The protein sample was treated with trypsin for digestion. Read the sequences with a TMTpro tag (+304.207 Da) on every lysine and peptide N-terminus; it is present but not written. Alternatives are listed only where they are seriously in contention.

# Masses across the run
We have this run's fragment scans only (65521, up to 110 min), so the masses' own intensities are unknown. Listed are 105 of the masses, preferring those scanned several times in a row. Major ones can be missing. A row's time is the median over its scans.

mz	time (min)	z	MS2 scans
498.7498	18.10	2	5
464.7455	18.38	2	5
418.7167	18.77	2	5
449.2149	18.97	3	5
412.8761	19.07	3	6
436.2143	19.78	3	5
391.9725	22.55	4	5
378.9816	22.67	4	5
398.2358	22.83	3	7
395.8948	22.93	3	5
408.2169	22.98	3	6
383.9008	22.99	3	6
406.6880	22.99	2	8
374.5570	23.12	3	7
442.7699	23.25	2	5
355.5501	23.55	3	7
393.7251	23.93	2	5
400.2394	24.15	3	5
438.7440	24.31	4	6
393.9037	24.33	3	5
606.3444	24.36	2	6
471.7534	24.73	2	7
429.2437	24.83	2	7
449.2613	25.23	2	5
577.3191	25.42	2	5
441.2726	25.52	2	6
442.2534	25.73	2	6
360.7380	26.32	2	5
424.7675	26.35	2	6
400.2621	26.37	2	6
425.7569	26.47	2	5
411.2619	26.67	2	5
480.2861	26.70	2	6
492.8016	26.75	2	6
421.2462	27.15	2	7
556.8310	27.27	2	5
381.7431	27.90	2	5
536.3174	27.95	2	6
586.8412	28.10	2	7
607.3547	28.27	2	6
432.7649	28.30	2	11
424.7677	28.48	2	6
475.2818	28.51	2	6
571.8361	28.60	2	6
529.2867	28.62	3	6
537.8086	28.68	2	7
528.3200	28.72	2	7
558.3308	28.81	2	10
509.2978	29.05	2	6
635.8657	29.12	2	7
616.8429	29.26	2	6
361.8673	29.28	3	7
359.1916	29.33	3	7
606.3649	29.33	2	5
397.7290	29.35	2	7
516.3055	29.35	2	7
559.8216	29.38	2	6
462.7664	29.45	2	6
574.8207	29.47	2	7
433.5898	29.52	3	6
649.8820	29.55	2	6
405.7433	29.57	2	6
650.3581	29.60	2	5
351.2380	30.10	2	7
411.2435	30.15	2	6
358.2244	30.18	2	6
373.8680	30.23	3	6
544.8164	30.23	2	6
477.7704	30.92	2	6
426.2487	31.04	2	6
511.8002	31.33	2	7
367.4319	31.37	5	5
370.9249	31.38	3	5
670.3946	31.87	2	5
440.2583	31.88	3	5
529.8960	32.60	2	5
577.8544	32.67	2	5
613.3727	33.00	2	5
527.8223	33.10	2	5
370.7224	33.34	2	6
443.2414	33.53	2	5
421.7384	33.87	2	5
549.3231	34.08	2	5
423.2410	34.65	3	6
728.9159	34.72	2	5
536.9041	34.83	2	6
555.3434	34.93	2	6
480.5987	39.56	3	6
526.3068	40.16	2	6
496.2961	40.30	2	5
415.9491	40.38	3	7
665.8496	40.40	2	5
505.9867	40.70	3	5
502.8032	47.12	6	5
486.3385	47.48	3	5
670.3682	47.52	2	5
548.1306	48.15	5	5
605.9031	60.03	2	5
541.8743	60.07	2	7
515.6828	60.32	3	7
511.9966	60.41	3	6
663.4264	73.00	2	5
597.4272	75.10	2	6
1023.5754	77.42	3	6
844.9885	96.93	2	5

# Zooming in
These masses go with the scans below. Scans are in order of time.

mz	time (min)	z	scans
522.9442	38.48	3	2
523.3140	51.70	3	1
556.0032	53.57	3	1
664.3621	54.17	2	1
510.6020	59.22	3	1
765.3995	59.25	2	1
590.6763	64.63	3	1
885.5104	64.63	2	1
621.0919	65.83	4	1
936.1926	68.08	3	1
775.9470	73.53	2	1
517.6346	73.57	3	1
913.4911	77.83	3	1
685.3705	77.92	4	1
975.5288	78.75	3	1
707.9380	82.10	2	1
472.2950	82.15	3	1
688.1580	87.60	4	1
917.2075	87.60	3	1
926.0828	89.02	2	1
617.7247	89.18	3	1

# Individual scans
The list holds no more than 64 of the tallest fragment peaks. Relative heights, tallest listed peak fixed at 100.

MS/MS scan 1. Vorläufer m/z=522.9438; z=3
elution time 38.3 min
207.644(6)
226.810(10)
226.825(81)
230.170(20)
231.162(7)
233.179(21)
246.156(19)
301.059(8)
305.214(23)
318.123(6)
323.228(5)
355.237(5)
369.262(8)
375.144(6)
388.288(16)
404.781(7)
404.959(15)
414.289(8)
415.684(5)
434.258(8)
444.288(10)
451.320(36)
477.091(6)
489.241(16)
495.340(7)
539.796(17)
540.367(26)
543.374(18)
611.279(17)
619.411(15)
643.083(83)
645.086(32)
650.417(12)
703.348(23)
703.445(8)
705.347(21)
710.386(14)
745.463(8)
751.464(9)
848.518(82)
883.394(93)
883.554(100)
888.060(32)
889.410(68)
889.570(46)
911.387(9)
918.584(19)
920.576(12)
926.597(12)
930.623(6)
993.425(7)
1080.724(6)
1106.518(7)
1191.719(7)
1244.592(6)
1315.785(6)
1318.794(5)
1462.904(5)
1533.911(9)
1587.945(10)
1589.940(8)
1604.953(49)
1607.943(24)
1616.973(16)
Interpretation: RLYPEN[Deamidated]NEAR (prob. 0.50)
Matched peaks:
207.644(6) unassigned
226.810(10) unassigned
226.825(81) unassigned
230.170(20) unassigned
231.162(7) b1++
233.179(21) unassigned
246.156(19) y2
301.059(8) unassigned
305.214(23) tag ion
318.123(6) unassigned
323.228(5) unassigned
355.237(5) unassigned
369.262(8) unassigned
375.144(6) unassigned
388.288(16) unassigned
404.781(7) unassigned
404.959(15) unassigned
414.289(8) unassigned
415.684(5) y7++
434.258(8) unassigned
444.288(10) unassigned
451.320(36) unassigned
477.091(6) unassigned
489.241(16) y4
495.340(7) unassigned
539.796(17) b6++
540.367(26) unassigned
543.374(18) unassigned
611.279(17) unassigned
619.411(15) unassigned
643.083(83) unassigned
645.086(32) unassigned
650.417(12) unassigned
703.348(23) unassigned
703.445(8) unassigned
705.347(21) unassigned
710.386(14) unassigned
745.463(8) unassigned
751.464(9) unassigned
848.518(82) unassigned
883.394(93) unassigned
883.554(100) unassigned
888.060(32) unassigned
889.410(68) unassigned
889.570(46) unassigned
911.387(9) unassigned
918.584(19) unassigned
920.576(12) unassigned
926.597(12) unassigned
930.623(6) unassigned
993.425(7) y8
1080.724(6) unassigned
1106.518(7) y9
1191.719(7) unassigned
1244.592(6) unassigned
1315.785(6) unassigned
1318.794(5) unassigned
1462.904(5) unassigned
1533.911(9) unassigned
1587.945(10) unassigned
1589.940(8) unassigned
1604.953(49) unassigned
1607.943(24) unassigned
1616.973(16) unassigned

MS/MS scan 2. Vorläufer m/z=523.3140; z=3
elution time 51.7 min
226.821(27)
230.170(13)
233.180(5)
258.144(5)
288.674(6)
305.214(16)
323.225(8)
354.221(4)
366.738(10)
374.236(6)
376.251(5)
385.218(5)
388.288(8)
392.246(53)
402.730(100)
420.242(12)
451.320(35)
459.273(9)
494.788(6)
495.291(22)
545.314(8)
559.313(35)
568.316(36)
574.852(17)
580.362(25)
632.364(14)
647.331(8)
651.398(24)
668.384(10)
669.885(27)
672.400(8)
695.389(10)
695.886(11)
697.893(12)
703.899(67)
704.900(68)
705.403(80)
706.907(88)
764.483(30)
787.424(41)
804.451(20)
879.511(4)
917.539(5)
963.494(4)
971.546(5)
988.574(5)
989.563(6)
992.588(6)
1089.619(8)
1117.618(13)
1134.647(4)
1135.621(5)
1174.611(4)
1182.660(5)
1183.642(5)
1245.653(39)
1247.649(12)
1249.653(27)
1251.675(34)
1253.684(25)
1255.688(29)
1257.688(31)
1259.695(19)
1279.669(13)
Interpretation: DRLDLAEK (prob. 0.99)
Matched peaks:
226.821(27) unassigned
230.170(13) unassigned
233.180(5) unassigned
258.144(5) unassigned
288.674(6) b2++
305.214(16) tag ion
323.225(8) unassigned
354.221(4) unassigned
366.738(10) unassigned
374.236(6) y4-NH3++
376.251(5) unassigned
385.218(5) RLD internal
388.288(8) unassigned
392.246(53) a1
402.730(100) b4++
420.242(12) b1
451.320(35) y1
459.273(9) b5++
494.788(6) b6++
495.291(22) unassigned
545.314(8) unassigned
559.313(35) b7++
568.316(36) unassigned
574.852(17) y7++
580.362(25) y2
632.364(14) unassigned
647.331(8) unassigned
651.398(24) y3
668.384(10) unassigned
669.885(27) unassigned
672.400(8) b3-NH3
695.389(10) unassigned
695.886(11) unassigned
697.893(12) unassigned
703.899(67) unassigned
704.900(68) unassigned
705.403(80) unassigned
706.907(88) unassigned
764.483(30) y4
787.424(41) b4-NH3
804.451(20) b4
879.511(4) y5
917.539(5) b5
963.494(4) unassigned
971.546(5) b6-NH3
988.574(5) b6
989.563(6) unassigned
992.588(6) y6
1089.619(8) a7
1117.618(13) b7
1134.647(4) unassigned
1135.621(5) unassigned
1174.611(4) unassigned
1182.660(5) unassigned
1183.642(5) unassigned
1245.653(39) unassigned
1247.649(12) unassigned
1249.653(27) unassigned
1251.675(34) unassigned
1253.684(25) unassigned
1255.688(29) unassigned
1257.688(31) unassigned
1259.695(19) unassigned
1279.669(13) unassigned

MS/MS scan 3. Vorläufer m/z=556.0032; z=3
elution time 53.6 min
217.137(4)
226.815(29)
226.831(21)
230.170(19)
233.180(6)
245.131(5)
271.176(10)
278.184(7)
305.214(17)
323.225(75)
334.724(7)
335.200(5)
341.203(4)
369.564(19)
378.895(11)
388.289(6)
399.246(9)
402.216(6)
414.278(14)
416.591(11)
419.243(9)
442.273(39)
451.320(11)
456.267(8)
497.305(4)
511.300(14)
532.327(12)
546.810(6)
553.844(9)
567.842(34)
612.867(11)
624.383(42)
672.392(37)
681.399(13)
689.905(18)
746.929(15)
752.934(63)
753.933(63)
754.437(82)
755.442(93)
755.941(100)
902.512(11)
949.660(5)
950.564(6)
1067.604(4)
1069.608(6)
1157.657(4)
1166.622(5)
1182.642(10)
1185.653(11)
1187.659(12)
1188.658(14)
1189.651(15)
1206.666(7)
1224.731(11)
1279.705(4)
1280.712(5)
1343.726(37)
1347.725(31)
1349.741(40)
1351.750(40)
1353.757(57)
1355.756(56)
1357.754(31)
Interpretation: no reliable match

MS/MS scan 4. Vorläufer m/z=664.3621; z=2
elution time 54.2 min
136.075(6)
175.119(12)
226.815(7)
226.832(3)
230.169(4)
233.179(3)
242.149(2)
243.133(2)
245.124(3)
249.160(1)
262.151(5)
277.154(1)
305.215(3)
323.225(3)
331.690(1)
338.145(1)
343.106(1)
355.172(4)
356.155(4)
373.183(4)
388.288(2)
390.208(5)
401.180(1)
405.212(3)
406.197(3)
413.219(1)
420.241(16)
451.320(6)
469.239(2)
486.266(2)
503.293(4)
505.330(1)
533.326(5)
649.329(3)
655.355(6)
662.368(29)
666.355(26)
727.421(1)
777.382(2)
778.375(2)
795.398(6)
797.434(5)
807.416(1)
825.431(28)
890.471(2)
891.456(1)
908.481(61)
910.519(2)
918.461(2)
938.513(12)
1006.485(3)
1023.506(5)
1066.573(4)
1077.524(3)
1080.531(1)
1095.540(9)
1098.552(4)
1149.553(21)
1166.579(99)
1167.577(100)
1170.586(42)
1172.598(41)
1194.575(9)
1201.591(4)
Interpretation: DIEYLQSR (prob. 0.99)
Matched peaks:
136.075(6) immonium Y
175.119(12) y1
226.815(7) unassigned
226.832(3) unassigned
230.169(4) unassigned
233.179(3) unassigned
242.149(2) unassigned
243.133(2) unassigned
245.124(3) y2-NH3
249.160(1) unassigned
262.151(5) y2
277.154(1) unassigned
305.215(3) tag ion
323.225(3) unassigned
331.690(1) unassigned
338.145(1) unassigned
343.106(1) unassigned
355.172(4) unassigned
356.155(4) unassigned
373.183(4) y3-NH3
388.288(2) unassigned
390.208(5) y3
401.180(1) unassigned
405.212(3) YLQ internal
406.197(3) IEY internal
413.219(1) unassigned
420.241(16) b1
451.320(6) unassigned
469.239(2) unassigned
486.266(2) y4-NH3
503.293(4) y4
505.330(1) a2
533.326(5) b2
649.329(3) y5-NH3
655.355(6) prec-H2O++
662.368(29) b3
666.355(26) y5
727.421(1) unassigned
777.382(2) y6-H2O
778.375(2) y6-NH3
795.398(6) y6
797.434(5) a4
807.416(1) b4-H2O
825.431(28) b4
890.471(2) y7-H2O
891.456(1) y7-NH3
908.481(61) y7
910.519(2) a5
918.461(2) unassigned
938.513(12) b5
1006.485(3) unassigned
1023.506(5) unassigned
1066.573(4) b6
1077.524(3) unassigned
1080.531(1) unassigned
1095.540(9) unassigned
1098.552(4) unassigned
1149.553(21) unassigned
1166.579(99) unassigned
1167.577(100) unassigned
1170.586(42) unassigned
1172.598(41) unassigned
1194.575(9) unassigned
1201.591(4) unassigned

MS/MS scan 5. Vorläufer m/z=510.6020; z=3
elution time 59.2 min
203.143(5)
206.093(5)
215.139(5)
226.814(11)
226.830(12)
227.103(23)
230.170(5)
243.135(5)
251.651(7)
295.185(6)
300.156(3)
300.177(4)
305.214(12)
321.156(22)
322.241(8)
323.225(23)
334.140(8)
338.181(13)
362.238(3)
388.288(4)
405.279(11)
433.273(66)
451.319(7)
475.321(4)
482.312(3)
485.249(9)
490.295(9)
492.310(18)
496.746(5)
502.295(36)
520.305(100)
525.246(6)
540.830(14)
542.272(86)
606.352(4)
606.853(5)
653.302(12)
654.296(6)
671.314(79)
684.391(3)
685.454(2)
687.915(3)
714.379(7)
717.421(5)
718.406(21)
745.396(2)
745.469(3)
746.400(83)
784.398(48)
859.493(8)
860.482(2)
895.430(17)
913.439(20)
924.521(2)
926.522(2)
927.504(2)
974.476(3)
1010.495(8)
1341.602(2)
Interpretation: QSPEIEGFYR (prob. 0.99)
Matched peaks:
203.143(5) unassigned
206.093(5) unassigned
215.139(5) EI-CO internal
226.814(11) unassigned
226.830(12) unassigned
227.103(23) PE internal
230.170(5) unassigned
243.135(5) EI internal
251.651(7) unassigned
295.185(6) unassigned
300.156(3) IEG internal
300.177(4) unassigned
305.214(12) tag ion
321.156(22) y2-NH3
322.241(8) unassigned
323.225(23) unassigned
334.140(8) EGF internal
338.181(13) y2
362.238(3) unassigned
388.288(4) unassigned
405.279(11) a1
433.273(66) b1
451.319(7) unassigned
475.321(4) unassigned
482.312(3) unassigned
485.249(9) y3
490.295(9) unassigned
492.310(18) a2
496.746(5) y8-H2O++
502.295(36) b2-H2O
520.305(100) b2
525.246(6) y4-NH3
540.830(14) unassigned
542.272(86) y4
606.352(4) unassigned
606.853(5) unassigned
653.302(12) y5-H2O
654.296(6) unassigned
671.314(79) y5
684.391(3) unassigned
685.454(2) unassigned
687.915(3) unassigned
714.379(7) unassigned
717.421(5) unassigned
718.406(21) a4
745.396(2) unassigned
745.469(3) unassigned
746.400(83) b4
784.398(48) y6
859.493(8) unassigned
860.482(2) unassigned
895.430(17) y7-H2O
913.439(20) y7
924.521(2) unassigned
926.522(2) unassigned
927.504(2) unassigned
974.476(3) unassigned
1010.495(8) y8
1341.602(2) unassigned

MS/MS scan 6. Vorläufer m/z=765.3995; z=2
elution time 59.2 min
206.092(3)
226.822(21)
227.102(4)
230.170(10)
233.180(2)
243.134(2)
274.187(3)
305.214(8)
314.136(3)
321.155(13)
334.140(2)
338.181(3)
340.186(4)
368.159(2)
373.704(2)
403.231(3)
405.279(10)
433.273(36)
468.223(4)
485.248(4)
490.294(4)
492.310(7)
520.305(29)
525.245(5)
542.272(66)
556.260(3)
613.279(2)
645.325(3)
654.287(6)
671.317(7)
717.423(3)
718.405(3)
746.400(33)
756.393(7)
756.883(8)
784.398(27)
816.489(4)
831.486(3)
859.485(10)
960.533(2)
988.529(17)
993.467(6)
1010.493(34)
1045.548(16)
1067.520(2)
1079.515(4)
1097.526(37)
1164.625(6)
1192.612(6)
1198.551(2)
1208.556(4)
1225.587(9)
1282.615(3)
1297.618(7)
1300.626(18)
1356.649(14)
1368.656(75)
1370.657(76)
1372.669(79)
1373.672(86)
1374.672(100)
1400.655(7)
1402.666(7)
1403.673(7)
The same neutral mass as scan 5, at another charge and at about the same time. The peaks in common include scan 5's b2, b4, y2, y3, y4, y5, y6 and y8.
Interpretation: QSPEIEGFYR (prob. 0.99)
Matched peaks:
206.092(3) unassigned
226.822(21) unassigned
227.102(4) unassigned
230.170(10) unassigned
233.180(2) unassigned
243.134(2) unassigned
274.187(3) unassigned
305.214(8) tag ion
314.136(3) SPE internal
321.155(13) y2-NH3
334.140(2) EGF internal
338.181(3) y2
340.186(4) PEI internal
368.159(2) GFY internal
373.704(2) unassigned
403.231(3) unassigned
405.279(10) a1
433.273(36) b1
468.223(4) y3-NH3
485.248(4) y3
490.294(4) unassigned
492.310(7) a2
520.305(29) b2
525.245(5) y4-NH3
542.272(66) y4
556.260(3) unassigned
613.279(2) unassigned
645.325(3) unassigned
654.287(6) y5-NH3
671.317(7) y5
717.423(3) unassigned
718.405(3) a4
746.400(33) b4
756.393(7) prec-H2O++
756.883(8) prec-NH3++
784.398(27) y6
816.489(4) unassigned
831.486(3) a5
859.485(10) b5
960.533(2) a6
988.529(17) b6
993.467(6) y8-NH3
1010.493(34) y8
1045.548(16) b7
1067.520(2) unassigned
1079.515(4) y9-H2O
1097.526(37) y9
1164.625(6) a8
1192.612(6) b8
1198.551(2) unassigned
1208.556(4) unassigned
1225.587(9) unassigned
1282.615(3) unassigned
1297.618(7) unassigned
1300.626(18) unassigned
1356.649(14) unassigned
1368.656(75) unassigned
1370.657(76) unassigned
1372.669(79) unassigned
1373.672(86) unassigned
1374.672(100) unassigned
1400.655(7) unassigned
1402.666(7) unassigned
1403.673(7) unassigned

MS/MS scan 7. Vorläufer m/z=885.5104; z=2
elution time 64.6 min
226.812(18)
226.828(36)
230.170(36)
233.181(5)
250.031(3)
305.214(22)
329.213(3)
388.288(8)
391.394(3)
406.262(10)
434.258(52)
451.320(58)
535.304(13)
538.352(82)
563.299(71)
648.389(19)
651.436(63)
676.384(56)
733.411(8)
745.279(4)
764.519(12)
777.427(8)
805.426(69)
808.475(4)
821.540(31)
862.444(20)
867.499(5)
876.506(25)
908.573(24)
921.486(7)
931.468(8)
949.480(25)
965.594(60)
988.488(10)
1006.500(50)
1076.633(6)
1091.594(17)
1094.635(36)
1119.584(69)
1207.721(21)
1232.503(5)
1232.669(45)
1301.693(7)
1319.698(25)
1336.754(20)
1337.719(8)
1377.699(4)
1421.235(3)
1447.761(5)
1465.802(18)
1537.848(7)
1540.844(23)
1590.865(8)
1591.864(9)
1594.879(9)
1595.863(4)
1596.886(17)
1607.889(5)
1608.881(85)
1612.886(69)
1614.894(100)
Interpretation: EEIEGSGILSK (prob. 0.99)
Matched peaks:
226.812(18) unassigned
226.828(36) unassigned
230.170(36) unassigned
233.181(5) unassigned
250.031(3) unassigned
305.214(22) tag ion
329.213(3) unassigned
388.288(8) unassigned
391.394(3) unassigned
406.262(10) a1
434.258(52) b1
451.320(58) y1
535.304(13) a2
538.352(82) y2
563.299(71) b2
648.389(19) a3
651.436(63) y3
676.384(56) b3
733.411(8) unassigned
745.279(4) unassigned
764.519(12) y4
777.427(8) a4
805.426(69) b4
808.475(4) unassigned
821.540(31) y5
862.444(20) b5
867.499(5) unassigned
876.506(25) prec-H2O++
908.573(24) y6
921.486(7) a6
931.468(8) b6-H2O
949.480(25) b6
965.594(60) y7
988.488(10) b7-H2O
1006.500(50) b7
1076.633(6) y8-H2O
1091.594(17) a8
1094.635(36) y8
1119.584(69) b8
1207.721(21) y9
1232.503(5) unassigned
1232.669(45) b9
1301.693(7) b10-H2O
1319.698(25) b10
1336.754(20) y10
1337.719(8) unassigned
1377.699(4) unassigned
1421.235(3) unassigned
1447.761(5) unassigned
1465.802(18) unassigned
1537.848(7) unassigned
1540.844(23) unassigned
1590.865(8) unassigned
1591.864(9) unassigned
1594.879(9) unassigned
1595.863(4) unassigned
1596.886(17) unassigned
1607.889(5) unassigned
1608.881(85) unassigned
1612.886(69) unassigned
1614.894(100) unassigned

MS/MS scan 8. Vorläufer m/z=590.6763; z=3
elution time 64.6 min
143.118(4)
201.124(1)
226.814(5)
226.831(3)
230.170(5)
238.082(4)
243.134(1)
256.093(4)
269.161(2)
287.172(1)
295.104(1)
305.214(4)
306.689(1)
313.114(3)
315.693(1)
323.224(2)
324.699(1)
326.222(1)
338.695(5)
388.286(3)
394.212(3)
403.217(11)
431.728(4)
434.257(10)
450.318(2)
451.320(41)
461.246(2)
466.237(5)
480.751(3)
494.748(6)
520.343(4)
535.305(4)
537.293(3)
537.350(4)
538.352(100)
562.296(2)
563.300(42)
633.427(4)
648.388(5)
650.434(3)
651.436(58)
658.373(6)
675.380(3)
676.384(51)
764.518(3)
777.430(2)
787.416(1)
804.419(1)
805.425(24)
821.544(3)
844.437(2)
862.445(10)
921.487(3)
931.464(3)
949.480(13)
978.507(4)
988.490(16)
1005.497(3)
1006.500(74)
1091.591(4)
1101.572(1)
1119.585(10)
The same neutral mass as scan 7, at another charge and at about the same time. The peaks in common include that scan's b6, b7, b8, y1, y2, y3, y4 and y5.
Interpretation: EEIEGSGILSK (prob. 0.99)
Matched peaks:
143.118(4) unassigned
201.124(1) LS internal
226.814(5) unassigned
226.831(3) unassigned
230.170(5) unassigned
238.082(4) unassigned
243.134(1) EI internal
256.093(4) unassigned
269.161(2) unassigned
287.172(1) unassigned
295.104(1) unassigned
305.214(4) tag ion
306.689(1) unassigned
313.114(3) unassigned
315.693(1) unassigned
323.224(2) unassigned
324.699(1) unassigned
326.222(1) y3++
338.695(5) unassigned
388.286(3) unassigned
394.212(3) unassigned
403.217(11) unassigned
431.728(4) unassigned
434.257(10) b1
450.318(2) unassigned
451.320(41) y1
461.246(2) unassigned
466.237(5) unassigned
480.751(3) unassigned
494.748(6) unassigned
520.343(4) y2-H2O
535.305(4) a2
537.293(3) unassigned
537.350(4) unassigned
538.352(100) y2
562.296(2) unassigned
563.300(42) b2
633.427(4) y3-H2O
648.388(5) a3
650.434(3) unassigned
651.436(58) y3
658.373(6) b3-H2O
675.380(3) unassigned
676.384(51) b3
764.518(3) y4
777.430(2) a4
787.416(1) b4-H2O
804.419(1) unassigned
805.425(24) b4
821.544(3) y5
844.437(2) b5-H2O
862.445(10) b5
921.487(3) a6
931.464(3) b6-H2O
949.480(13) b6
978.507(4) a7
988.490(16) b7-H2O
1005.497(3) unassigned
1006.500(74) b7
1091.591(4) a8
1101.572(1) b8-H2O
1119.585(10) b8

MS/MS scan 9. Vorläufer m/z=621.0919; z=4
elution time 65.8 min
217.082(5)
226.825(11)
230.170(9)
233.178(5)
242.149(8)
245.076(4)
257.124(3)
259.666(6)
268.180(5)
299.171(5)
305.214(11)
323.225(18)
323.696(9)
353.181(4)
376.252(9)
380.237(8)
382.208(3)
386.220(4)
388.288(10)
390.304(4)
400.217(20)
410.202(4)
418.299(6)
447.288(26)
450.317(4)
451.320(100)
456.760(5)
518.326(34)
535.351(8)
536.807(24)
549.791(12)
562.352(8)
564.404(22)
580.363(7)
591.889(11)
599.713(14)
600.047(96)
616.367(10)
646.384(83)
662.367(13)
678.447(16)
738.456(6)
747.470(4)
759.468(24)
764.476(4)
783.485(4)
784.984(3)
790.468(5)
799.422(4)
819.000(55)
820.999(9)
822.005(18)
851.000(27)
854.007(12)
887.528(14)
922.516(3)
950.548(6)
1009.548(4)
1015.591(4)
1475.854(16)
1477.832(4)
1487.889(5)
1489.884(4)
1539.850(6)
Interpretation: AAAQLQQGLADTSDENLK (prob. 0.99)
Matched peaks:
217.082(5) unassigned
226.825(11) unassigned
230.170(9) unassigned
233.178(5) unassigned
242.149(8) GLA internal
245.076(4) unassigned
257.124(3) unassigned
259.666(6) unassigned
268.180(5) unassigned
299.171(5) QGL internal
305.214(11) tag ion
323.225(18) unassigned
323.696(9) unassigned
353.181(4) unassigned
376.252(9) b1
380.237(8) unassigned
382.208(3) unassigned
386.220(4) unassigned
388.288(10) unassigned
390.304(4) unassigned
400.217(20) unassigned
410.202(4) unassigned
418.299(6) unassigned
447.288(26) b2
450.317(4) unassigned
451.320(100) y1
456.760(5) unassigned
518.326(34) b3
535.351(8) unassigned
536.807(24) unassigned
549.791(12) unassigned
562.352(8) unassigned
564.404(22) y2
580.363(7) unassigned
591.889(11) unassigned
599.713(14) unassigned
600.047(96) unassigned
616.367(10) unassigned
646.384(83) b4
662.367(13) unassigned
678.447(16) y3
738.456(6) unassigned
747.470(4) unassigned
759.468(24) b5
764.476(4) unassigned
783.485(4) unassigned
784.984(3) unassigned
790.468(5) y4-NH3
799.422(4) unassigned
819.000(55) unassigned
820.999(9) unassigned
822.005(18) unassigned
851.000(27) unassigned
854.007(12) unassigned
887.528(14) b6
922.516(3) y5
950.548(6) unassigned
1009.548(4) y6
1015.591(4) b7
1475.854(16) unassigned
1477.832(4) unassigned
1487.889(5) unassigned
1489.884(4) unassigned
1539.850(6) unassigned

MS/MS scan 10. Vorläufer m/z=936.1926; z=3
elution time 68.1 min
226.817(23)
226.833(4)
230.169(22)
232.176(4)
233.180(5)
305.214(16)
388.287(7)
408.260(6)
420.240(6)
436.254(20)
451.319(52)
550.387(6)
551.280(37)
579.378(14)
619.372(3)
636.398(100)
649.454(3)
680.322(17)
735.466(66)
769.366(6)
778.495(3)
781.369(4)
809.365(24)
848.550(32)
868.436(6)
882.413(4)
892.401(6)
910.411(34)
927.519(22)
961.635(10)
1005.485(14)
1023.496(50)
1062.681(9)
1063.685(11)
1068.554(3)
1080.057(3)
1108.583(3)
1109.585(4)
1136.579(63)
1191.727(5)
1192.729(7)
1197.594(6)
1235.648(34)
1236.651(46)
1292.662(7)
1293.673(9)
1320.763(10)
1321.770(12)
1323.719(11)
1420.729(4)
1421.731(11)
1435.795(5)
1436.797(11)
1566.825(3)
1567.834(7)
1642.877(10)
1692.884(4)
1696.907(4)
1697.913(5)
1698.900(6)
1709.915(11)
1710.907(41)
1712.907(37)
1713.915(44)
Interpretation: DGYEVTVEINGKDEVVK (prob. 0.70); or DGYEVTVEVNGKEEVVK (prob. 0.15)
More than one peptide fits the precursor and some of the fragments.
Matched peaks (top candidate):
226.817(23) unassigned
226.833(4) unassigned
230.169(22) unassigned
232.176(4) unassigned
233.180(5) unassigned
305.214(16) tag ion
388.287(7) unassigned
408.260(6) unassigned
420.240(6) b1
436.254(20) unassigned
451.319(52) y1
550.387(6) y2
551.280(37) unassigned
579.378(14) unassigned
619.372(3) unassigned
636.398(100) unassigned
649.454(3) y3
680.322(17) unassigned
735.466(66) unassigned
769.366(6) b4
778.495(3) y4
781.369(4) unassigned
809.365(24) unassigned
848.550(32) unassigned
868.436(6) b5
882.413(4) unassigned
892.401(6) unassigned
910.411(34) unassigned
927.519(22) unassigned
961.635(10) unassigned
1005.485(14) unassigned
1023.496(50) unassigned
1062.681(9) unassigned
1063.685(11) unassigned
1068.554(3) b7
1080.057(3) unassigned
1108.583(3) unassigned
1109.585(4) unassigned
1136.579(63) unassigned
1191.727(5) unassigned
1192.729(7) unassigned
1197.594(6) b8
1235.648(34) unassigned
1236.651(46) unassigned
1292.662(7) b9-H2O
1293.673(9) b9-H2O iso1
1320.763(10) unassigned
1321.770(12) unassigned
1323.719(11) unassigned
1420.729(4) unassigned
1421.731(11) unassigned
1435.795(5) unassigned
1436.797(11) unassigned
1566.825(3) unassigned
1567.834(7) unassigned
1642.877(10) unassigned
1692.884(4) unassigned
1696.907(4) unassigned
1697.913(5) unassigned
1698.900(6) unassigned
1709.915(11) unassigned
1710.907(41) unassigned
1712.907(37) unassigned
1713.915(44) unassigned
Another precursor seems to contribute: MDEETLIVGQK [z=2] - 551.28 -> b2, 579.38 -> y2, 636.40 -> y3, 680.32 -> b3, 735.47 -> y4, 809.37 -> b4, 848.55 -> y5, 910.41 -> b5, 961.64 -> y6, 1023.50 -> b6, 1062.68 -> y7, 1136.58 -> b7, 1191.73 -> y8, 1235.65 -> b8, 1320.76 -> y9, 1420.73 -> b10, 1435.80 -> y10

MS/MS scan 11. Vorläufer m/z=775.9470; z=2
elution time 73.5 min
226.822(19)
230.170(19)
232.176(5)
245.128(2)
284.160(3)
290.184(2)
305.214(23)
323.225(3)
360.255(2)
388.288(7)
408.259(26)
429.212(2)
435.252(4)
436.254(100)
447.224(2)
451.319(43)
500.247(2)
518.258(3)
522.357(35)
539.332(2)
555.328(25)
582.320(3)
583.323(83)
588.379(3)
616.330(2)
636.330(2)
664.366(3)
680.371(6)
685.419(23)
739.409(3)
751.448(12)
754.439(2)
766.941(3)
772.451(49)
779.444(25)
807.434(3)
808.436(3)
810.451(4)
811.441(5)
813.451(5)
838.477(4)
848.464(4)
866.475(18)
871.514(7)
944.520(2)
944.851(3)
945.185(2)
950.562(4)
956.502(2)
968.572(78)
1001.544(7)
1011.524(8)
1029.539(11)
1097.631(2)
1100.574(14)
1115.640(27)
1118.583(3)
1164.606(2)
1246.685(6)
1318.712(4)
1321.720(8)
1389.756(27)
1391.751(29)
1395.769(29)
Interpretation: MFPVSYAK (prob. 0.99)
Matched peaks:
226.822(19) unassigned
230.170(19) unassigned
232.176(5) unassigned
245.128(2) FP internal
284.160(3) PVS internal
290.184(2) unassigned
305.214(23) tag ion
323.225(3) unassigned
360.255(2) unassigned
388.288(7) unassigned
408.259(26) a1
429.212(2) unassigned
435.252(4) unassigned
436.254(100) b1
447.224(2) PVSY internal
451.319(43) y1
500.247(2) unassigned
518.258(3) PVSYA internal
522.357(35) y2
539.332(2) unassigned
555.328(25) a2
582.320(3) unassigned
583.323(83) b2
588.379(3) unassigned
616.330(2) unassigned
636.330(2) unassigned
664.366(3) unassigned
680.371(6) b3
685.419(23) y3
739.409(3) unassigned
751.448(12) a4
754.439(2) y4-H2O
766.941(3) prec-H2O++
772.451(49) y4
779.444(25) b4
807.434(3) unassigned
808.436(3) unassigned
810.451(4) unassigned
811.441(5) unassigned
813.451(5) unassigned
838.477(4) a5
848.464(4) b5-H2O
866.475(18) b5
871.514(7) y5
944.520(2) unassigned
944.851(3) unassigned
945.185(2) unassigned
950.562(4) y6-H2O
956.502(2) unassigned
968.572(78) y6
1001.544(7) a6
1011.524(8) b6-H2O
1029.539(11) b6
1097.631(2) y7-H2O
1100.574(14) b7
1115.640(27) y7
1118.583(3) unassigned
1164.606(2) unassigned
1246.685(6) unassigned
1318.712(4) unassigned
1321.720(8) unassigned
1389.756(27) unassigned
1391.751(29) unassigned
1395.769(29) unassigned

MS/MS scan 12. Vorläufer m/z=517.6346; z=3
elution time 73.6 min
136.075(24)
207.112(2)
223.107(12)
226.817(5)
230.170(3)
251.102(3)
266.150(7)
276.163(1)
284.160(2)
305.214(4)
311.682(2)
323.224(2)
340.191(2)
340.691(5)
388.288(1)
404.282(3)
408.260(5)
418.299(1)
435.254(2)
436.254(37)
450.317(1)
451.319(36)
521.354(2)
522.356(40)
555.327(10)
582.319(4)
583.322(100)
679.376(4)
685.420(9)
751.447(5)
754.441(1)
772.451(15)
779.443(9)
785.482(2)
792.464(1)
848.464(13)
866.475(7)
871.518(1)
The same neutral mass as scan 11, at another charge and at about the same time. The peaks in common include that scan's b2, b4, b5, y1, y2, y3, y4 and y5.
Interpretation: MFPVSYAK (prob. 0.99)
Matched peaks:
136.075(24) immonium Y
207.112(2) unassigned
223.107(12) SY-CO internal
226.817(5) unassigned
230.170(3) unassigned
251.102(3) SY internal
266.150(7) PVS-H2O internal
276.163(1) unassigned
284.160(2) PVS internal
305.214(4) tag ion
311.682(2) unassigned
323.224(2) unassigned
340.191(2) unassigned
340.691(5) unassigned
388.288(1) unassigned
404.282(3) unassigned
408.260(5) a1
418.299(1) unassigned
435.254(2) unassigned
436.254(37) b1
450.317(1) unassigned
451.319(36) y1
521.354(2) unassigned
522.356(40) y2
555.327(10) a2
582.319(4) unassigned
583.322(100) b2
679.376(4) unassigned
685.420(9) y3
751.447(5) a4
754.441(1) y4-H2O
772.451(15) y4
779.443(9) b4
785.482(2) unassigned
792.464(1) unassigned
848.464(13) b5-H2O
866.475(7) b5
871.518(1) y5

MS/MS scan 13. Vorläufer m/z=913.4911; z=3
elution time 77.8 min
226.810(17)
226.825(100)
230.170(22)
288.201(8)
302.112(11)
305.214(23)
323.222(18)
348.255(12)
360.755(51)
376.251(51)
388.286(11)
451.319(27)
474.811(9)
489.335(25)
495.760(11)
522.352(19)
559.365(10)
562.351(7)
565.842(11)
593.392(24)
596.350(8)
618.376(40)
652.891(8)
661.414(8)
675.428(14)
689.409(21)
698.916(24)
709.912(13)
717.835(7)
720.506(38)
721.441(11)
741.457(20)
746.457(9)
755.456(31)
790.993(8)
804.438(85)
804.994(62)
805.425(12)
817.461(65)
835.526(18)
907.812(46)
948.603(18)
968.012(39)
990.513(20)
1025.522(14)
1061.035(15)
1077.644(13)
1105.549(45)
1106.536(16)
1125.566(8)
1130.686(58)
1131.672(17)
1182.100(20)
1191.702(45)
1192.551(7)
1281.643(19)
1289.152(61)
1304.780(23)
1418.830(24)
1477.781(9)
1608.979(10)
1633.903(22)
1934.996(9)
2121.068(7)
Interpretation: ALEADWDSQNINELDKLR (prob. 0.99)
Matched peaks:
226.810(17) unassigned
226.825(100) unassigned
230.170(22) unassigned
288.201(8) y2
302.112(11) DW internal
305.214(23) tag ion
323.222(18) unassigned
348.255(12) a1
360.755(51) y3++
376.251(51) b1
388.286(11) unassigned
451.319(27) unassigned
474.811(9) y5++
489.335(25) b2
495.760(11) unassigned
522.352(19) unassigned
559.365(10) unassigned
562.351(7) unassigned
565.842(11) unassigned
593.392(24) unassigned
596.350(8) y7++
618.376(40) b3
652.891(8) y8++
661.414(8) a4
675.428(14) unassigned
689.409(21) b4
698.916(24) unassigned
709.912(13) y9++
717.835(7) unassigned
720.506(38) y3
721.441(11) unassigned
741.457(20) unassigned
746.457(9) unassigned
755.456(31) unassigned
790.993(8) unassigned
804.438(85) b5
804.994(62) unassigned
805.425(12) unassigned
817.461(65) y11++
835.526(18) y4
907.812(46) prec-NH3+++
948.603(18) y5
968.012(39) y13++
990.513(20) b6
1025.522(14) y14++
1061.035(15) y15++
1077.644(13) y6
1105.549(45) b7
1106.536(16) unassigned
1125.566(8) y16++
1130.686(58) unassigned
1131.672(17) unassigned
1182.100(20) y17++
1191.702(45) y7
1192.551(7) b8
1281.643(19) unassigned
1289.152(61) unassigned
1304.780(23) y8
1418.830(24) y9
1477.781(9) unassigned
1608.979(10) unassigned
1633.903(22) y11
1934.996(9) y13
2121.068(7) y15

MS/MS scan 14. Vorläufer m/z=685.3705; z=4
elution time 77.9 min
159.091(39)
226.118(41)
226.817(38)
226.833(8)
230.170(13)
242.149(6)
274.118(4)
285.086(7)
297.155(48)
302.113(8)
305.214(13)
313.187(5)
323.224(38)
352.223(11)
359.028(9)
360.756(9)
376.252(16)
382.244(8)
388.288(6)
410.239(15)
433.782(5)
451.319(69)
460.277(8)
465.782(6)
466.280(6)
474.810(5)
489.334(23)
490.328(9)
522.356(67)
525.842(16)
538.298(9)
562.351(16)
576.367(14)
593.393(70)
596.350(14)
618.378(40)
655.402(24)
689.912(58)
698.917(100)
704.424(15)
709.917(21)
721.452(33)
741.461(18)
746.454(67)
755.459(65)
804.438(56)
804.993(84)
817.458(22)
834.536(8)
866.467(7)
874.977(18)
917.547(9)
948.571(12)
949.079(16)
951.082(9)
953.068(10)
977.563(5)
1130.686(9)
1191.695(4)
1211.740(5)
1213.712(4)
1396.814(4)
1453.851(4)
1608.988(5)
Same neutral mass as scan 13, in a different charge state and at about the same time. The peaks in common include scan 13's b3, b5, y3++, y5++, y7, y7++, y9++ and y11++.
Interpretation: ALEADWDSQNINELDKLR (prob. 0.99)
Matched peaks:
159.091(39) immonium W
226.118(41) unassigned
226.817(38) unassigned
226.833(8) unassigned
230.170(13) unassigned
242.149(6) unassigned
274.118(4) unassigned
285.086(7) unassigned
297.155(48) unassigned
302.113(8) unassigned
305.214(13) tag ion
313.187(5) unassigned
323.224(38) unassigned
352.223(11) unassigned
359.028(9) unassigned
360.756(9) y3++
376.252(16) b1
382.244(8) unassigned
388.288(6) unassigned
410.239(15) unassigned
433.782(5) unassigned
451.319(69) unassigned
460.277(8) unassigned
465.782(6) unassigned
466.280(6) unassigned
474.810(5) y5++
489.334(23) b2
490.328(9) unassigned
522.356(67) unassigned
525.842(16) unassigned
538.298(9) unassigned
562.351(16) unassigned
576.367(14) unassigned
593.393(70) unassigned
596.350(14) y7++
618.378(40) b3
655.402(24) unassigned
689.912(58) unassigned
698.917(100) unassigned
704.424(15) unassigned
709.917(21) y9++
721.452(33) unassigned
741.461(18) unassigned
746.454(67) unassigned
755.459(65) unassigned
804.438(56) b5
804.993(84) unassigned
817.458(22) y11++
834.536(8) unassigned
866.467(7) y12-NH3++
874.977(18) y12++
917.547(9) unassigned
948.571(12) unassigned
949.079(16) unassigned
951.082(9) unassigned
953.068(10) unassigned
977.563(5) unassigned
1130.686(9) unassigned
1191.695(4) y7
1211.740(5) unassigned
1213.712(4) unassigned
1396.814(4) unassigned
1453.851(4) unassigned
1608.988(5) unassigned

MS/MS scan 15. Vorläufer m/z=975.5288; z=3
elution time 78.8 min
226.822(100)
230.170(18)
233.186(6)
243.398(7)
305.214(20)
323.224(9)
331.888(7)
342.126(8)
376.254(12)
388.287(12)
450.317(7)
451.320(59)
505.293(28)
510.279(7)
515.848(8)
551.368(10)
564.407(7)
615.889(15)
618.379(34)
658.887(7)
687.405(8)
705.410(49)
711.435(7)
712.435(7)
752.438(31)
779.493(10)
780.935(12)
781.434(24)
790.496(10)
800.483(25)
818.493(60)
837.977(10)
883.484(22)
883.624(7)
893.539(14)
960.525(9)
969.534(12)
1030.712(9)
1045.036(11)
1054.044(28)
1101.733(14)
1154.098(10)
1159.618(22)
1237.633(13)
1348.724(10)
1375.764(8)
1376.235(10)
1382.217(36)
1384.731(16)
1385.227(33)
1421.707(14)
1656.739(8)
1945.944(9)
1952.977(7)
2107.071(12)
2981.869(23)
Interpretation: AELSLPEDFDGSEEAFKK (prob. 0.99)
Matched peaks:
226.822(100) unassigned
230.170(18) unassigned
233.186(6) unassigned
243.398(7) unassigned
305.214(20) tag ion
323.224(9) unassigned
331.888(7) unassigned
342.126(8) PED internal
376.254(12) b1
388.287(12) unassigned
450.317(7) unassigned
451.320(59) y1
505.293(28) b2
510.279(7) unassigned
515.848(8) y3++
551.368(10) y4++
564.407(7) unassigned
615.889(15) y5++
618.379(34) b3
658.887(7) unassigned
687.405(8) b4-H2O
705.410(49) b4
711.435(7) unassigned
712.435(7) unassigned
752.438(31) y8++
779.493(10) unassigned
780.935(12) unassigned
781.434(24) unassigned
790.496(10) a5
800.483(25) b5-H2O
818.493(60) b5
837.977(10) unassigned
883.484(22) y10++
883.624(7) y2
893.539(14) unassigned
960.525(9) unassigned
969.534(12) prec-H2O+++
1030.712(9) unassigned
1045.036(11) y13-H2O++
1054.044(28) y13++
1101.733(14) y4
1154.098(10) y15++
1159.618(22) b8
1237.633(13) b17++
1348.724(10) unassigned
1375.764(8) unassigned
1376.235(10) unassigned
1382.217(36) unassigned
1384.731(16) unassigned
1385.227(33) unassigned
1421.707(14) b10
1656.739(8) unassigned
1945.944(9) unassigned
1952.977(7) unassigned
2107.071(12) y13
2981.869(23) unassigned

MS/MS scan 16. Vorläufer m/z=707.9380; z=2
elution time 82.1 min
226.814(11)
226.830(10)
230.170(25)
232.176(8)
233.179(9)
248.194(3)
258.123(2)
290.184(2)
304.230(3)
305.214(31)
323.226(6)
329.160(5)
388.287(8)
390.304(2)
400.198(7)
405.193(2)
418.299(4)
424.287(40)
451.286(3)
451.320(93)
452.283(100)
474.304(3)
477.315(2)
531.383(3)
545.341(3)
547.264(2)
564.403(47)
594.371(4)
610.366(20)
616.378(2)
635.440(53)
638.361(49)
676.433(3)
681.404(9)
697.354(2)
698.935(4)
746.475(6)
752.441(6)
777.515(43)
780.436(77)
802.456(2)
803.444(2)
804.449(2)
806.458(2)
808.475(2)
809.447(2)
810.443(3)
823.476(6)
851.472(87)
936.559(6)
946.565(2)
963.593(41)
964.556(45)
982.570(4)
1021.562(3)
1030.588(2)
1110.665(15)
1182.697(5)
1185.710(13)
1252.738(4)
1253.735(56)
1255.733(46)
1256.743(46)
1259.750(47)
Interpretation: FWAAAIK (prob. 0.90)
Matched peaks:
226.814(11) unassigned
226.830(10) unassigned
230.170(25) unassigned
232.176(8) unassigned
233.179(9) unassigned
248.194(3) unassigned
258.123(2) WA internal
290.184(2) unassigned
304.230(3) unassigned
305.214(31) tag ion
323.226(6) unassigned
329.160(5) WAA internal
388.287(8) unassigned
390.304(2) unassigned
400.198(7) WAAA internal
405.193(2) unassigned
418.299(4) unassigned
424.287(40) a1
451.286(3) unassigned
451.320(93) y1
452.283(100) b1
474.304(3) unassigned
477.315(2) unassigned
531.383(3) unassigned
545.341(3) unassigned
547.264(2) unassigned
564.403(47) y2
594.371(4) unassigned
610.366(20) a2
616.378(2) unassigned
635.440(53) y3
638.361(49) b2
676.433(3) unassigned
681.404(9) a3
697.354(2) unassigned
698.935(4) prec-H2O++
746.475(6) unassigned
752.441(6) a4
777.515(43) y5
780.436(77) b4
802.456(2) unassigned
803.444(2) unassigned
804.449(2) unassigned
806.458(2) unassigned
808.475(2) unassigned
809.447(2) unassigned
810.443(3) unassigned
823.476(6) a5
851.472(87) b5
936.559(6) a6
946.565(2) unassigned
963.593(41) y6
964.556(45) b6
982.570(4) unassigned
1021.562(3) unassigned
1030.588(2) unassigned
1110.665(15) unassigned
1182.697(5) unassigned
1185.710(13) unassigned
1252.738(4) unassigned
1253.735(56) unassigned
1255.733(46) unassigned
1256.743(46) unassigned
1259.750(47) unassigned

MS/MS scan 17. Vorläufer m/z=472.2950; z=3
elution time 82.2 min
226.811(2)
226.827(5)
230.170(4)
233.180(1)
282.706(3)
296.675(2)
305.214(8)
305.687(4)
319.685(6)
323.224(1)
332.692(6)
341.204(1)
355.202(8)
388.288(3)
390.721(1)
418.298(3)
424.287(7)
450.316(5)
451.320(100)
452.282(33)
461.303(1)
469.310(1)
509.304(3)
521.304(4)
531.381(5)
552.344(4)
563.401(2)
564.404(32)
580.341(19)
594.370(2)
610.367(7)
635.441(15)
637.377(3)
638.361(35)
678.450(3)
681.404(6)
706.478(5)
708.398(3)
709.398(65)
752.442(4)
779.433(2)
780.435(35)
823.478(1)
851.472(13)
The same neutral mass as scan 16, in a different charge state and at about the same time. Recurring here: that scan's b1, b2, b4, b5, y1, y2 and y3.
Interpretation: FWAAAIK (prob. 0.99)
Matched peaks:
226.811(2) unassigned
226.827(5) unassigned
230.170(4) unassigned
233.180(1) unassigned
282.706(3) y2++
296.675(2) unassigned
305.214(8) tag ion
305.687(4) unassigned
319.685(6) unassigned
323.224(1) unassigned
332.692(6) unassigned
341.204(1) unassigned
355.202(8) unassigned
388.288(3) unassigned
390.721(1) unassigned
418.298(3) unassigned
424.287(7) a1
450.316(5) unassigned
451.320(100) y1
452.282(33) b1
461.303(1) unassigned
469.310(1) unassigned
509.304(3) unassigned
521.304(4) unassigned
531.381(5) unassigned
552.344(4) unassigned
563.401(2) unassigned
564.404(32) y2
580.341(19) unassigned
594.370(2) unassigned
610.367(7) a2
635.441(15) y3
637.377(3) unassigned
638.361(35) b2
678.450(3) unassigned
681.404(6) a3
706.478(5) y4
708.398(3) unassigned
709.398(65) b3
752.442(4) a4
779.433(2) unassigned
780.435(35) b4
823.478(1) a5
851.472(13) b5

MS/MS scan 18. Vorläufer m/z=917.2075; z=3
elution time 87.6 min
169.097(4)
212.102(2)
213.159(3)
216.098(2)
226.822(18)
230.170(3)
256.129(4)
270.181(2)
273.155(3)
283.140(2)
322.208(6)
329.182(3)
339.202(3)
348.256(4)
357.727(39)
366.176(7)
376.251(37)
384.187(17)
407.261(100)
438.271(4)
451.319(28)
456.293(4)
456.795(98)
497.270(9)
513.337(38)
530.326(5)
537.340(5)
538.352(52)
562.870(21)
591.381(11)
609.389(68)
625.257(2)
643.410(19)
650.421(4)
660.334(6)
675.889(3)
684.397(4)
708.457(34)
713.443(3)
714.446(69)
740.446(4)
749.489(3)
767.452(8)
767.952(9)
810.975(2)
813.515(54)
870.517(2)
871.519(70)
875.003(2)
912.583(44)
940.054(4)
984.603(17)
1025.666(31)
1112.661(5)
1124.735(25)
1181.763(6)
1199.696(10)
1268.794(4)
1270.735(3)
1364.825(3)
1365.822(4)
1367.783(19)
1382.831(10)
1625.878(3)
Interpretation: APGLAVVLVGSNPASQIYVASK (prob. 0.99)
Matched peaks:
169.097(4) PA internal
212.102(2) NP internal
213.159(3) VL internal
216.098(2) SQ internal
226.822(18) unassigned
230.170(3) unassigned
256.129(4) PAS internal
270.181(2) AVV internal
273.155(3) unassigned
283.140(2) NPA internal
322.208(6) unassigned
329.182(3) SQI internal
339.202(3) PGLA internal
348.256(4) a1
357.727(39) unassigned
366.176(7) unassigned
376.251(37) b1
384.187(17) PASQ internal
407.261(100) unassigned
438.271(4) PGLAV internal
451.319(28) y1
456.293(4) unassigned
456.795(98) unassigned
497.270(9) PASQI internal
513.337(38) unassigned
530.326(5) b3
537.340(5) PGLAVV internal
538.352(52) y2
562.870(21) unassigned
591.381(11) y3-H2O
609.389(68) y3
625.257(2) unassigned
643.410(19) b4
650.421(4) unassigned
660.334(6) PASQIY internal
675.889(3) y10-NH3++
684.397(4) y10++
708.457(34) y4
713.443(3) unassigned
714.446(69) b5
740.446(4) unassigned
749.489(3) unassigned
767.452(8) unassigned
767.952(9) unassigned
810.975(2) unassigned
813.515(54) b6
870.517(2) unassigned
871.519(70) y5
875.003(2) unassigned
912.583(44) b7
940.054(4) unassigned
984.603(17) y6
1025.666(31) b8
1112.661(5) y7
1124.735(25) b9
1181.763(6) b10
1199.696(10) y8
1268.794(4) b11
1270.735(3) y9
1364.825(3) b12-H2O
1365.822(4) b12-H2O iso1
1367.783(19) y10
1382.831(10) b12
1625.878(3) y13

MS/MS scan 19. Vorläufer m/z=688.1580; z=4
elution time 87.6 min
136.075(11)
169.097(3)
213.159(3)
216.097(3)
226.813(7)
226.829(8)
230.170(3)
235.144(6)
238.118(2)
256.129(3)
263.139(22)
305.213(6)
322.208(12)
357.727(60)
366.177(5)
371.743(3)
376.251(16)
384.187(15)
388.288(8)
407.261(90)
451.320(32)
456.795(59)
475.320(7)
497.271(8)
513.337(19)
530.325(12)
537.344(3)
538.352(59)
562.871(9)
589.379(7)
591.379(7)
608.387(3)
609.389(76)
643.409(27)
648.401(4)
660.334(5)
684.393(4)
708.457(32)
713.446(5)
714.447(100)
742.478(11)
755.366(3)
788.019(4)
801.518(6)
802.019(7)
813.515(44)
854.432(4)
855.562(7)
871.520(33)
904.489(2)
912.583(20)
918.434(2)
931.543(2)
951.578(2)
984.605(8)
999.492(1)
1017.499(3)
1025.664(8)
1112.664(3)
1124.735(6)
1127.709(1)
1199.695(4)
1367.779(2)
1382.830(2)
Same neutral mass as scan 18, at another charge and at about the same time. The peaks in common include scan 18's y3, y4, y5, y6, y7, y8, y10 and y10++.
Interpretation: APGLAVVLVGSNPASQIYVASK (prob. 0.99)
Matched peaks:
136.075(11) immonium Y
169.097(3) PA internal
213.159(3) VL internal
216.097(3) SQ internal
226.813(7) unassigned
226.829(8) unassigned
230.170(3) unassigned
235.144(6) YV-CO internal
238.118(2) PAS-H2O internal
256.129(3) PAS internal
263.139(22) YV internal
305.213(6) tag ion
322.208(12) unassigned
357.727(60) unassigned
366.177(5) unassigned
371.743(3) unassigned
376.251(16) b1
384.187(15) PASQ internal
388.288(8) unassigned
407.261(90) unassigned
451.320(32) y1
456.795(59) unassigned
475.320(7) unassigned
497.271(8) PASQI internal
513.337(19) unassigned
530.325(12) b3
537.344(3) unassigned
538.352(59) y2
562.871(9) unassigned
589.379(7) unassigned
591.379(7) y3-H2O
608.387(3) unassigned
609.389(76) y3
643.409(27) b4
648.401(4) unassigned
660.334(5) PASQIY internal
684.393(4) y10++
708.457(32) y4
713.446(5) unassigned
714.447(100) b5
742.478(11) unassigned
755.366(3) unassigned
788.019(4) unassigned
801.518(6) unassigned
802.019(7) unassigned
813.515(44) b6
854.432(4) unassigned
855.562(7) unassigned
871.520(33) y5
904.489(2) unassigned
912.583(20) b7
918.434(2) unassigned
931.543(2) unassigned
951.578(2) unassigned
984.605(8) y6
999.492(1) unassigned
1017.499(3) unassigned
1025.664(8) b8
1112.664(3) y7
1124.735(6) b9
1127.709(1) unassigned
1199.695(4) y8
1367.779(2) y10
1382.830(2) b12

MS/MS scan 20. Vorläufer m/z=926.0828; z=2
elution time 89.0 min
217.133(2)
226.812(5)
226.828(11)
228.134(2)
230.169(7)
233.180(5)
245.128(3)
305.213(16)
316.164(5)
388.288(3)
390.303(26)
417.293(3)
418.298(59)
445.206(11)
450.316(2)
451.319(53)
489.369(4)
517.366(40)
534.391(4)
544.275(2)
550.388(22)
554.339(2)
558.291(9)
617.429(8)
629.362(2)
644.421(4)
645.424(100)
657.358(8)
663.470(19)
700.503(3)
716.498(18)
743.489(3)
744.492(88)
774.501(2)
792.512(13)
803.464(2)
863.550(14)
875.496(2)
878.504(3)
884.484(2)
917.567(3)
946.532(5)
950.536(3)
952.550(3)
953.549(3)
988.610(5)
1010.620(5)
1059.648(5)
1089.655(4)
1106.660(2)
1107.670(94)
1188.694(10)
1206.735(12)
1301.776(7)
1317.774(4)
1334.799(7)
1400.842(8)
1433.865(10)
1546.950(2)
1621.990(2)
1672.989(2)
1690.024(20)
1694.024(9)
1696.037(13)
Interpretation: IVQVPFAELVK (prob. 0.99)
Matched peaks:
217.133(2) PF-CO internal
226.812(5) unassigned
226.828(11) unassigned
228.134(2) VQ internal
230.169(7) unassigned
233.180(5) unassigned
245.128(3) PF internal
305.213(16) tag ion
316.164(5) PFA internal
388.288(3) unassigned
390.303(26) a1
417.293(3) unassigned
418.298(59) b1
445.206(11) PFAE internal
450.316(2) unassigned
451.319(53) y1
489.369(4) a2
517.366(40) b2
534.391(4) unassigned
544.275(2) unassigned
550.388(22) y2
554.339(2) y7++
558.291(9) PFAEL internal
617.429(8) a3
629.362(2) unassigned
644.421(4) unassigned
645.424(100) b3
657.358(8) PFAELV internal
663.470(19) y3
700.503(3) unassigned
716.498(18) a4
743.489(3) unassigned
744.492(88) b4
774.501(2) y4-H2O
792.512(13) y4
803.464(2) unassigned
863.550(14) y5
875.496(2) unassigned
878.504(3) unassigned
884.484(2) unassigned
917.567(3) prec-NH3++
946.532(5) unassigned
950.536(3) unassigned
952.550(3) unassigned
953.549(3) unassigned
988.610(5) b6
1010.620(5) y6
1059.648(5) b7
1089.655(4) y7-H2O
1106.660(2) unassigned
1107.670(94) y7
1188.694(10) b8
1206.735(12) y8
1301.776(7) b9
1317.774(4) y9-NH3
1334.799(7) y9
1400.842(8) b10
1433.865(10) y10
1546.950(2) unassigned
1621.990(2) unassigned
1672.989(2) unassigned
1690.024(20) unassigned
1694.024(9) unassigned
1696.037(13) unassigned

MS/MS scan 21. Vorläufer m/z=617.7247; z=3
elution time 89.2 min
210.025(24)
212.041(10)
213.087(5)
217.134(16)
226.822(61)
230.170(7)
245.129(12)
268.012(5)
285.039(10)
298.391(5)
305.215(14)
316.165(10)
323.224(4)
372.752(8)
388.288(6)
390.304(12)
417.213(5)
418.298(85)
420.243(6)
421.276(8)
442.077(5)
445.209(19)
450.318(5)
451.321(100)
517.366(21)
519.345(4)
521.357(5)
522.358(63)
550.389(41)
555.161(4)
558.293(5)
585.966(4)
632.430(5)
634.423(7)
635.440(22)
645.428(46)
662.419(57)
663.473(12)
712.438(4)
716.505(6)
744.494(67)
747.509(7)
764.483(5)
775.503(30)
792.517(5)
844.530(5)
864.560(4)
The same neutral mass as scan 20, in a different charge state and at about the same time. Recurring here: scan 20's b1, b2, b3, b4, y1, y2, y3 and y4.
Interpretation: IVQVPFAELVK (prob. 0.99)
Matched peaks:
210.025(24) unassigned
212.041(10) unassigned
213.087(5) unassigned
217.134(16) PF-CO internal
226.822(61) unassigned
230.170(7) unassigned
245.129(12) PF internal
268.012(5) unassigned
285.039(10) unassigned
298.391(5) unassigned
305.215(14) tag ion
316.165(10) PFA internal
323.224(4) unassigned
372.752(8) unassigned
388.288(6) unassigned
390.304(12) a1
417.213(5) unassigned
418.298(85) b1
420.243(6) unassigned
421.276(8) unassigned
442.077(5) unassigned
445.209(19) PFAE internal
450.318(5) unassigned
451.321(100) y1
517.366(21) b2
519.345(4) unassigned
521.357(5) unassigned
522.358(63) unassigned
550.389(41) y2
555.161(4) unassigned
558.293(5) PFAEL internal
585.966(4) unassigned
632.430(5) unassigned
634.423(7) unassigned
635.440(22) unassigned
645.428(46) b3
662.419(57) unassigned
663.473(12) y3
712.438(4) unassigned
716.505(6) unassigned
744.494(67) b4
747.509(7) unassigned
764.483(5) unassigned
775.503(30) unassigned
792.517(5) y4
844.530(5) unassigned
864.560(4) unassigned

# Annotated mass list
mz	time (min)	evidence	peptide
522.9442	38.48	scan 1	RLYPEN[Deamidated]NEAR (uncertain)
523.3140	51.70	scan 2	DRLDLAEK
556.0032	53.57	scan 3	no label
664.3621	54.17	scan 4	DIEYLQSR
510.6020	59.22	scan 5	QSPEIEGFYR
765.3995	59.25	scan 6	QSPEIEGFYR
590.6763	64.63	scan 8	EEIEGSGILSK
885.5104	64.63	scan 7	EEIEGSGILSK
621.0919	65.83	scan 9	AAAQLQQGLADTSDENLK
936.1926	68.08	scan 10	DGYEVTVEINGKDEVVK (uncertain)
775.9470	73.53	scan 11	MFPVSYAK
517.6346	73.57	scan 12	MFPVSYAK
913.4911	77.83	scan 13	ALEADWDSQNINELDKLR
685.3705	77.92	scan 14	ALEADWDSQNINELDKLR
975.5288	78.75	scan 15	AELSLPEDFDGSEEAFKK
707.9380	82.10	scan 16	FWAAAIK
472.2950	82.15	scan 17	FWAAAIK
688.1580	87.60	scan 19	APGLAVVLVGSNPASQIYVASK
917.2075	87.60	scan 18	APGLAVVLVGSNPASQIYVASK
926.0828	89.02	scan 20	IVQVPFAELVK
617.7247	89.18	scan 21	IVQVPFAELVK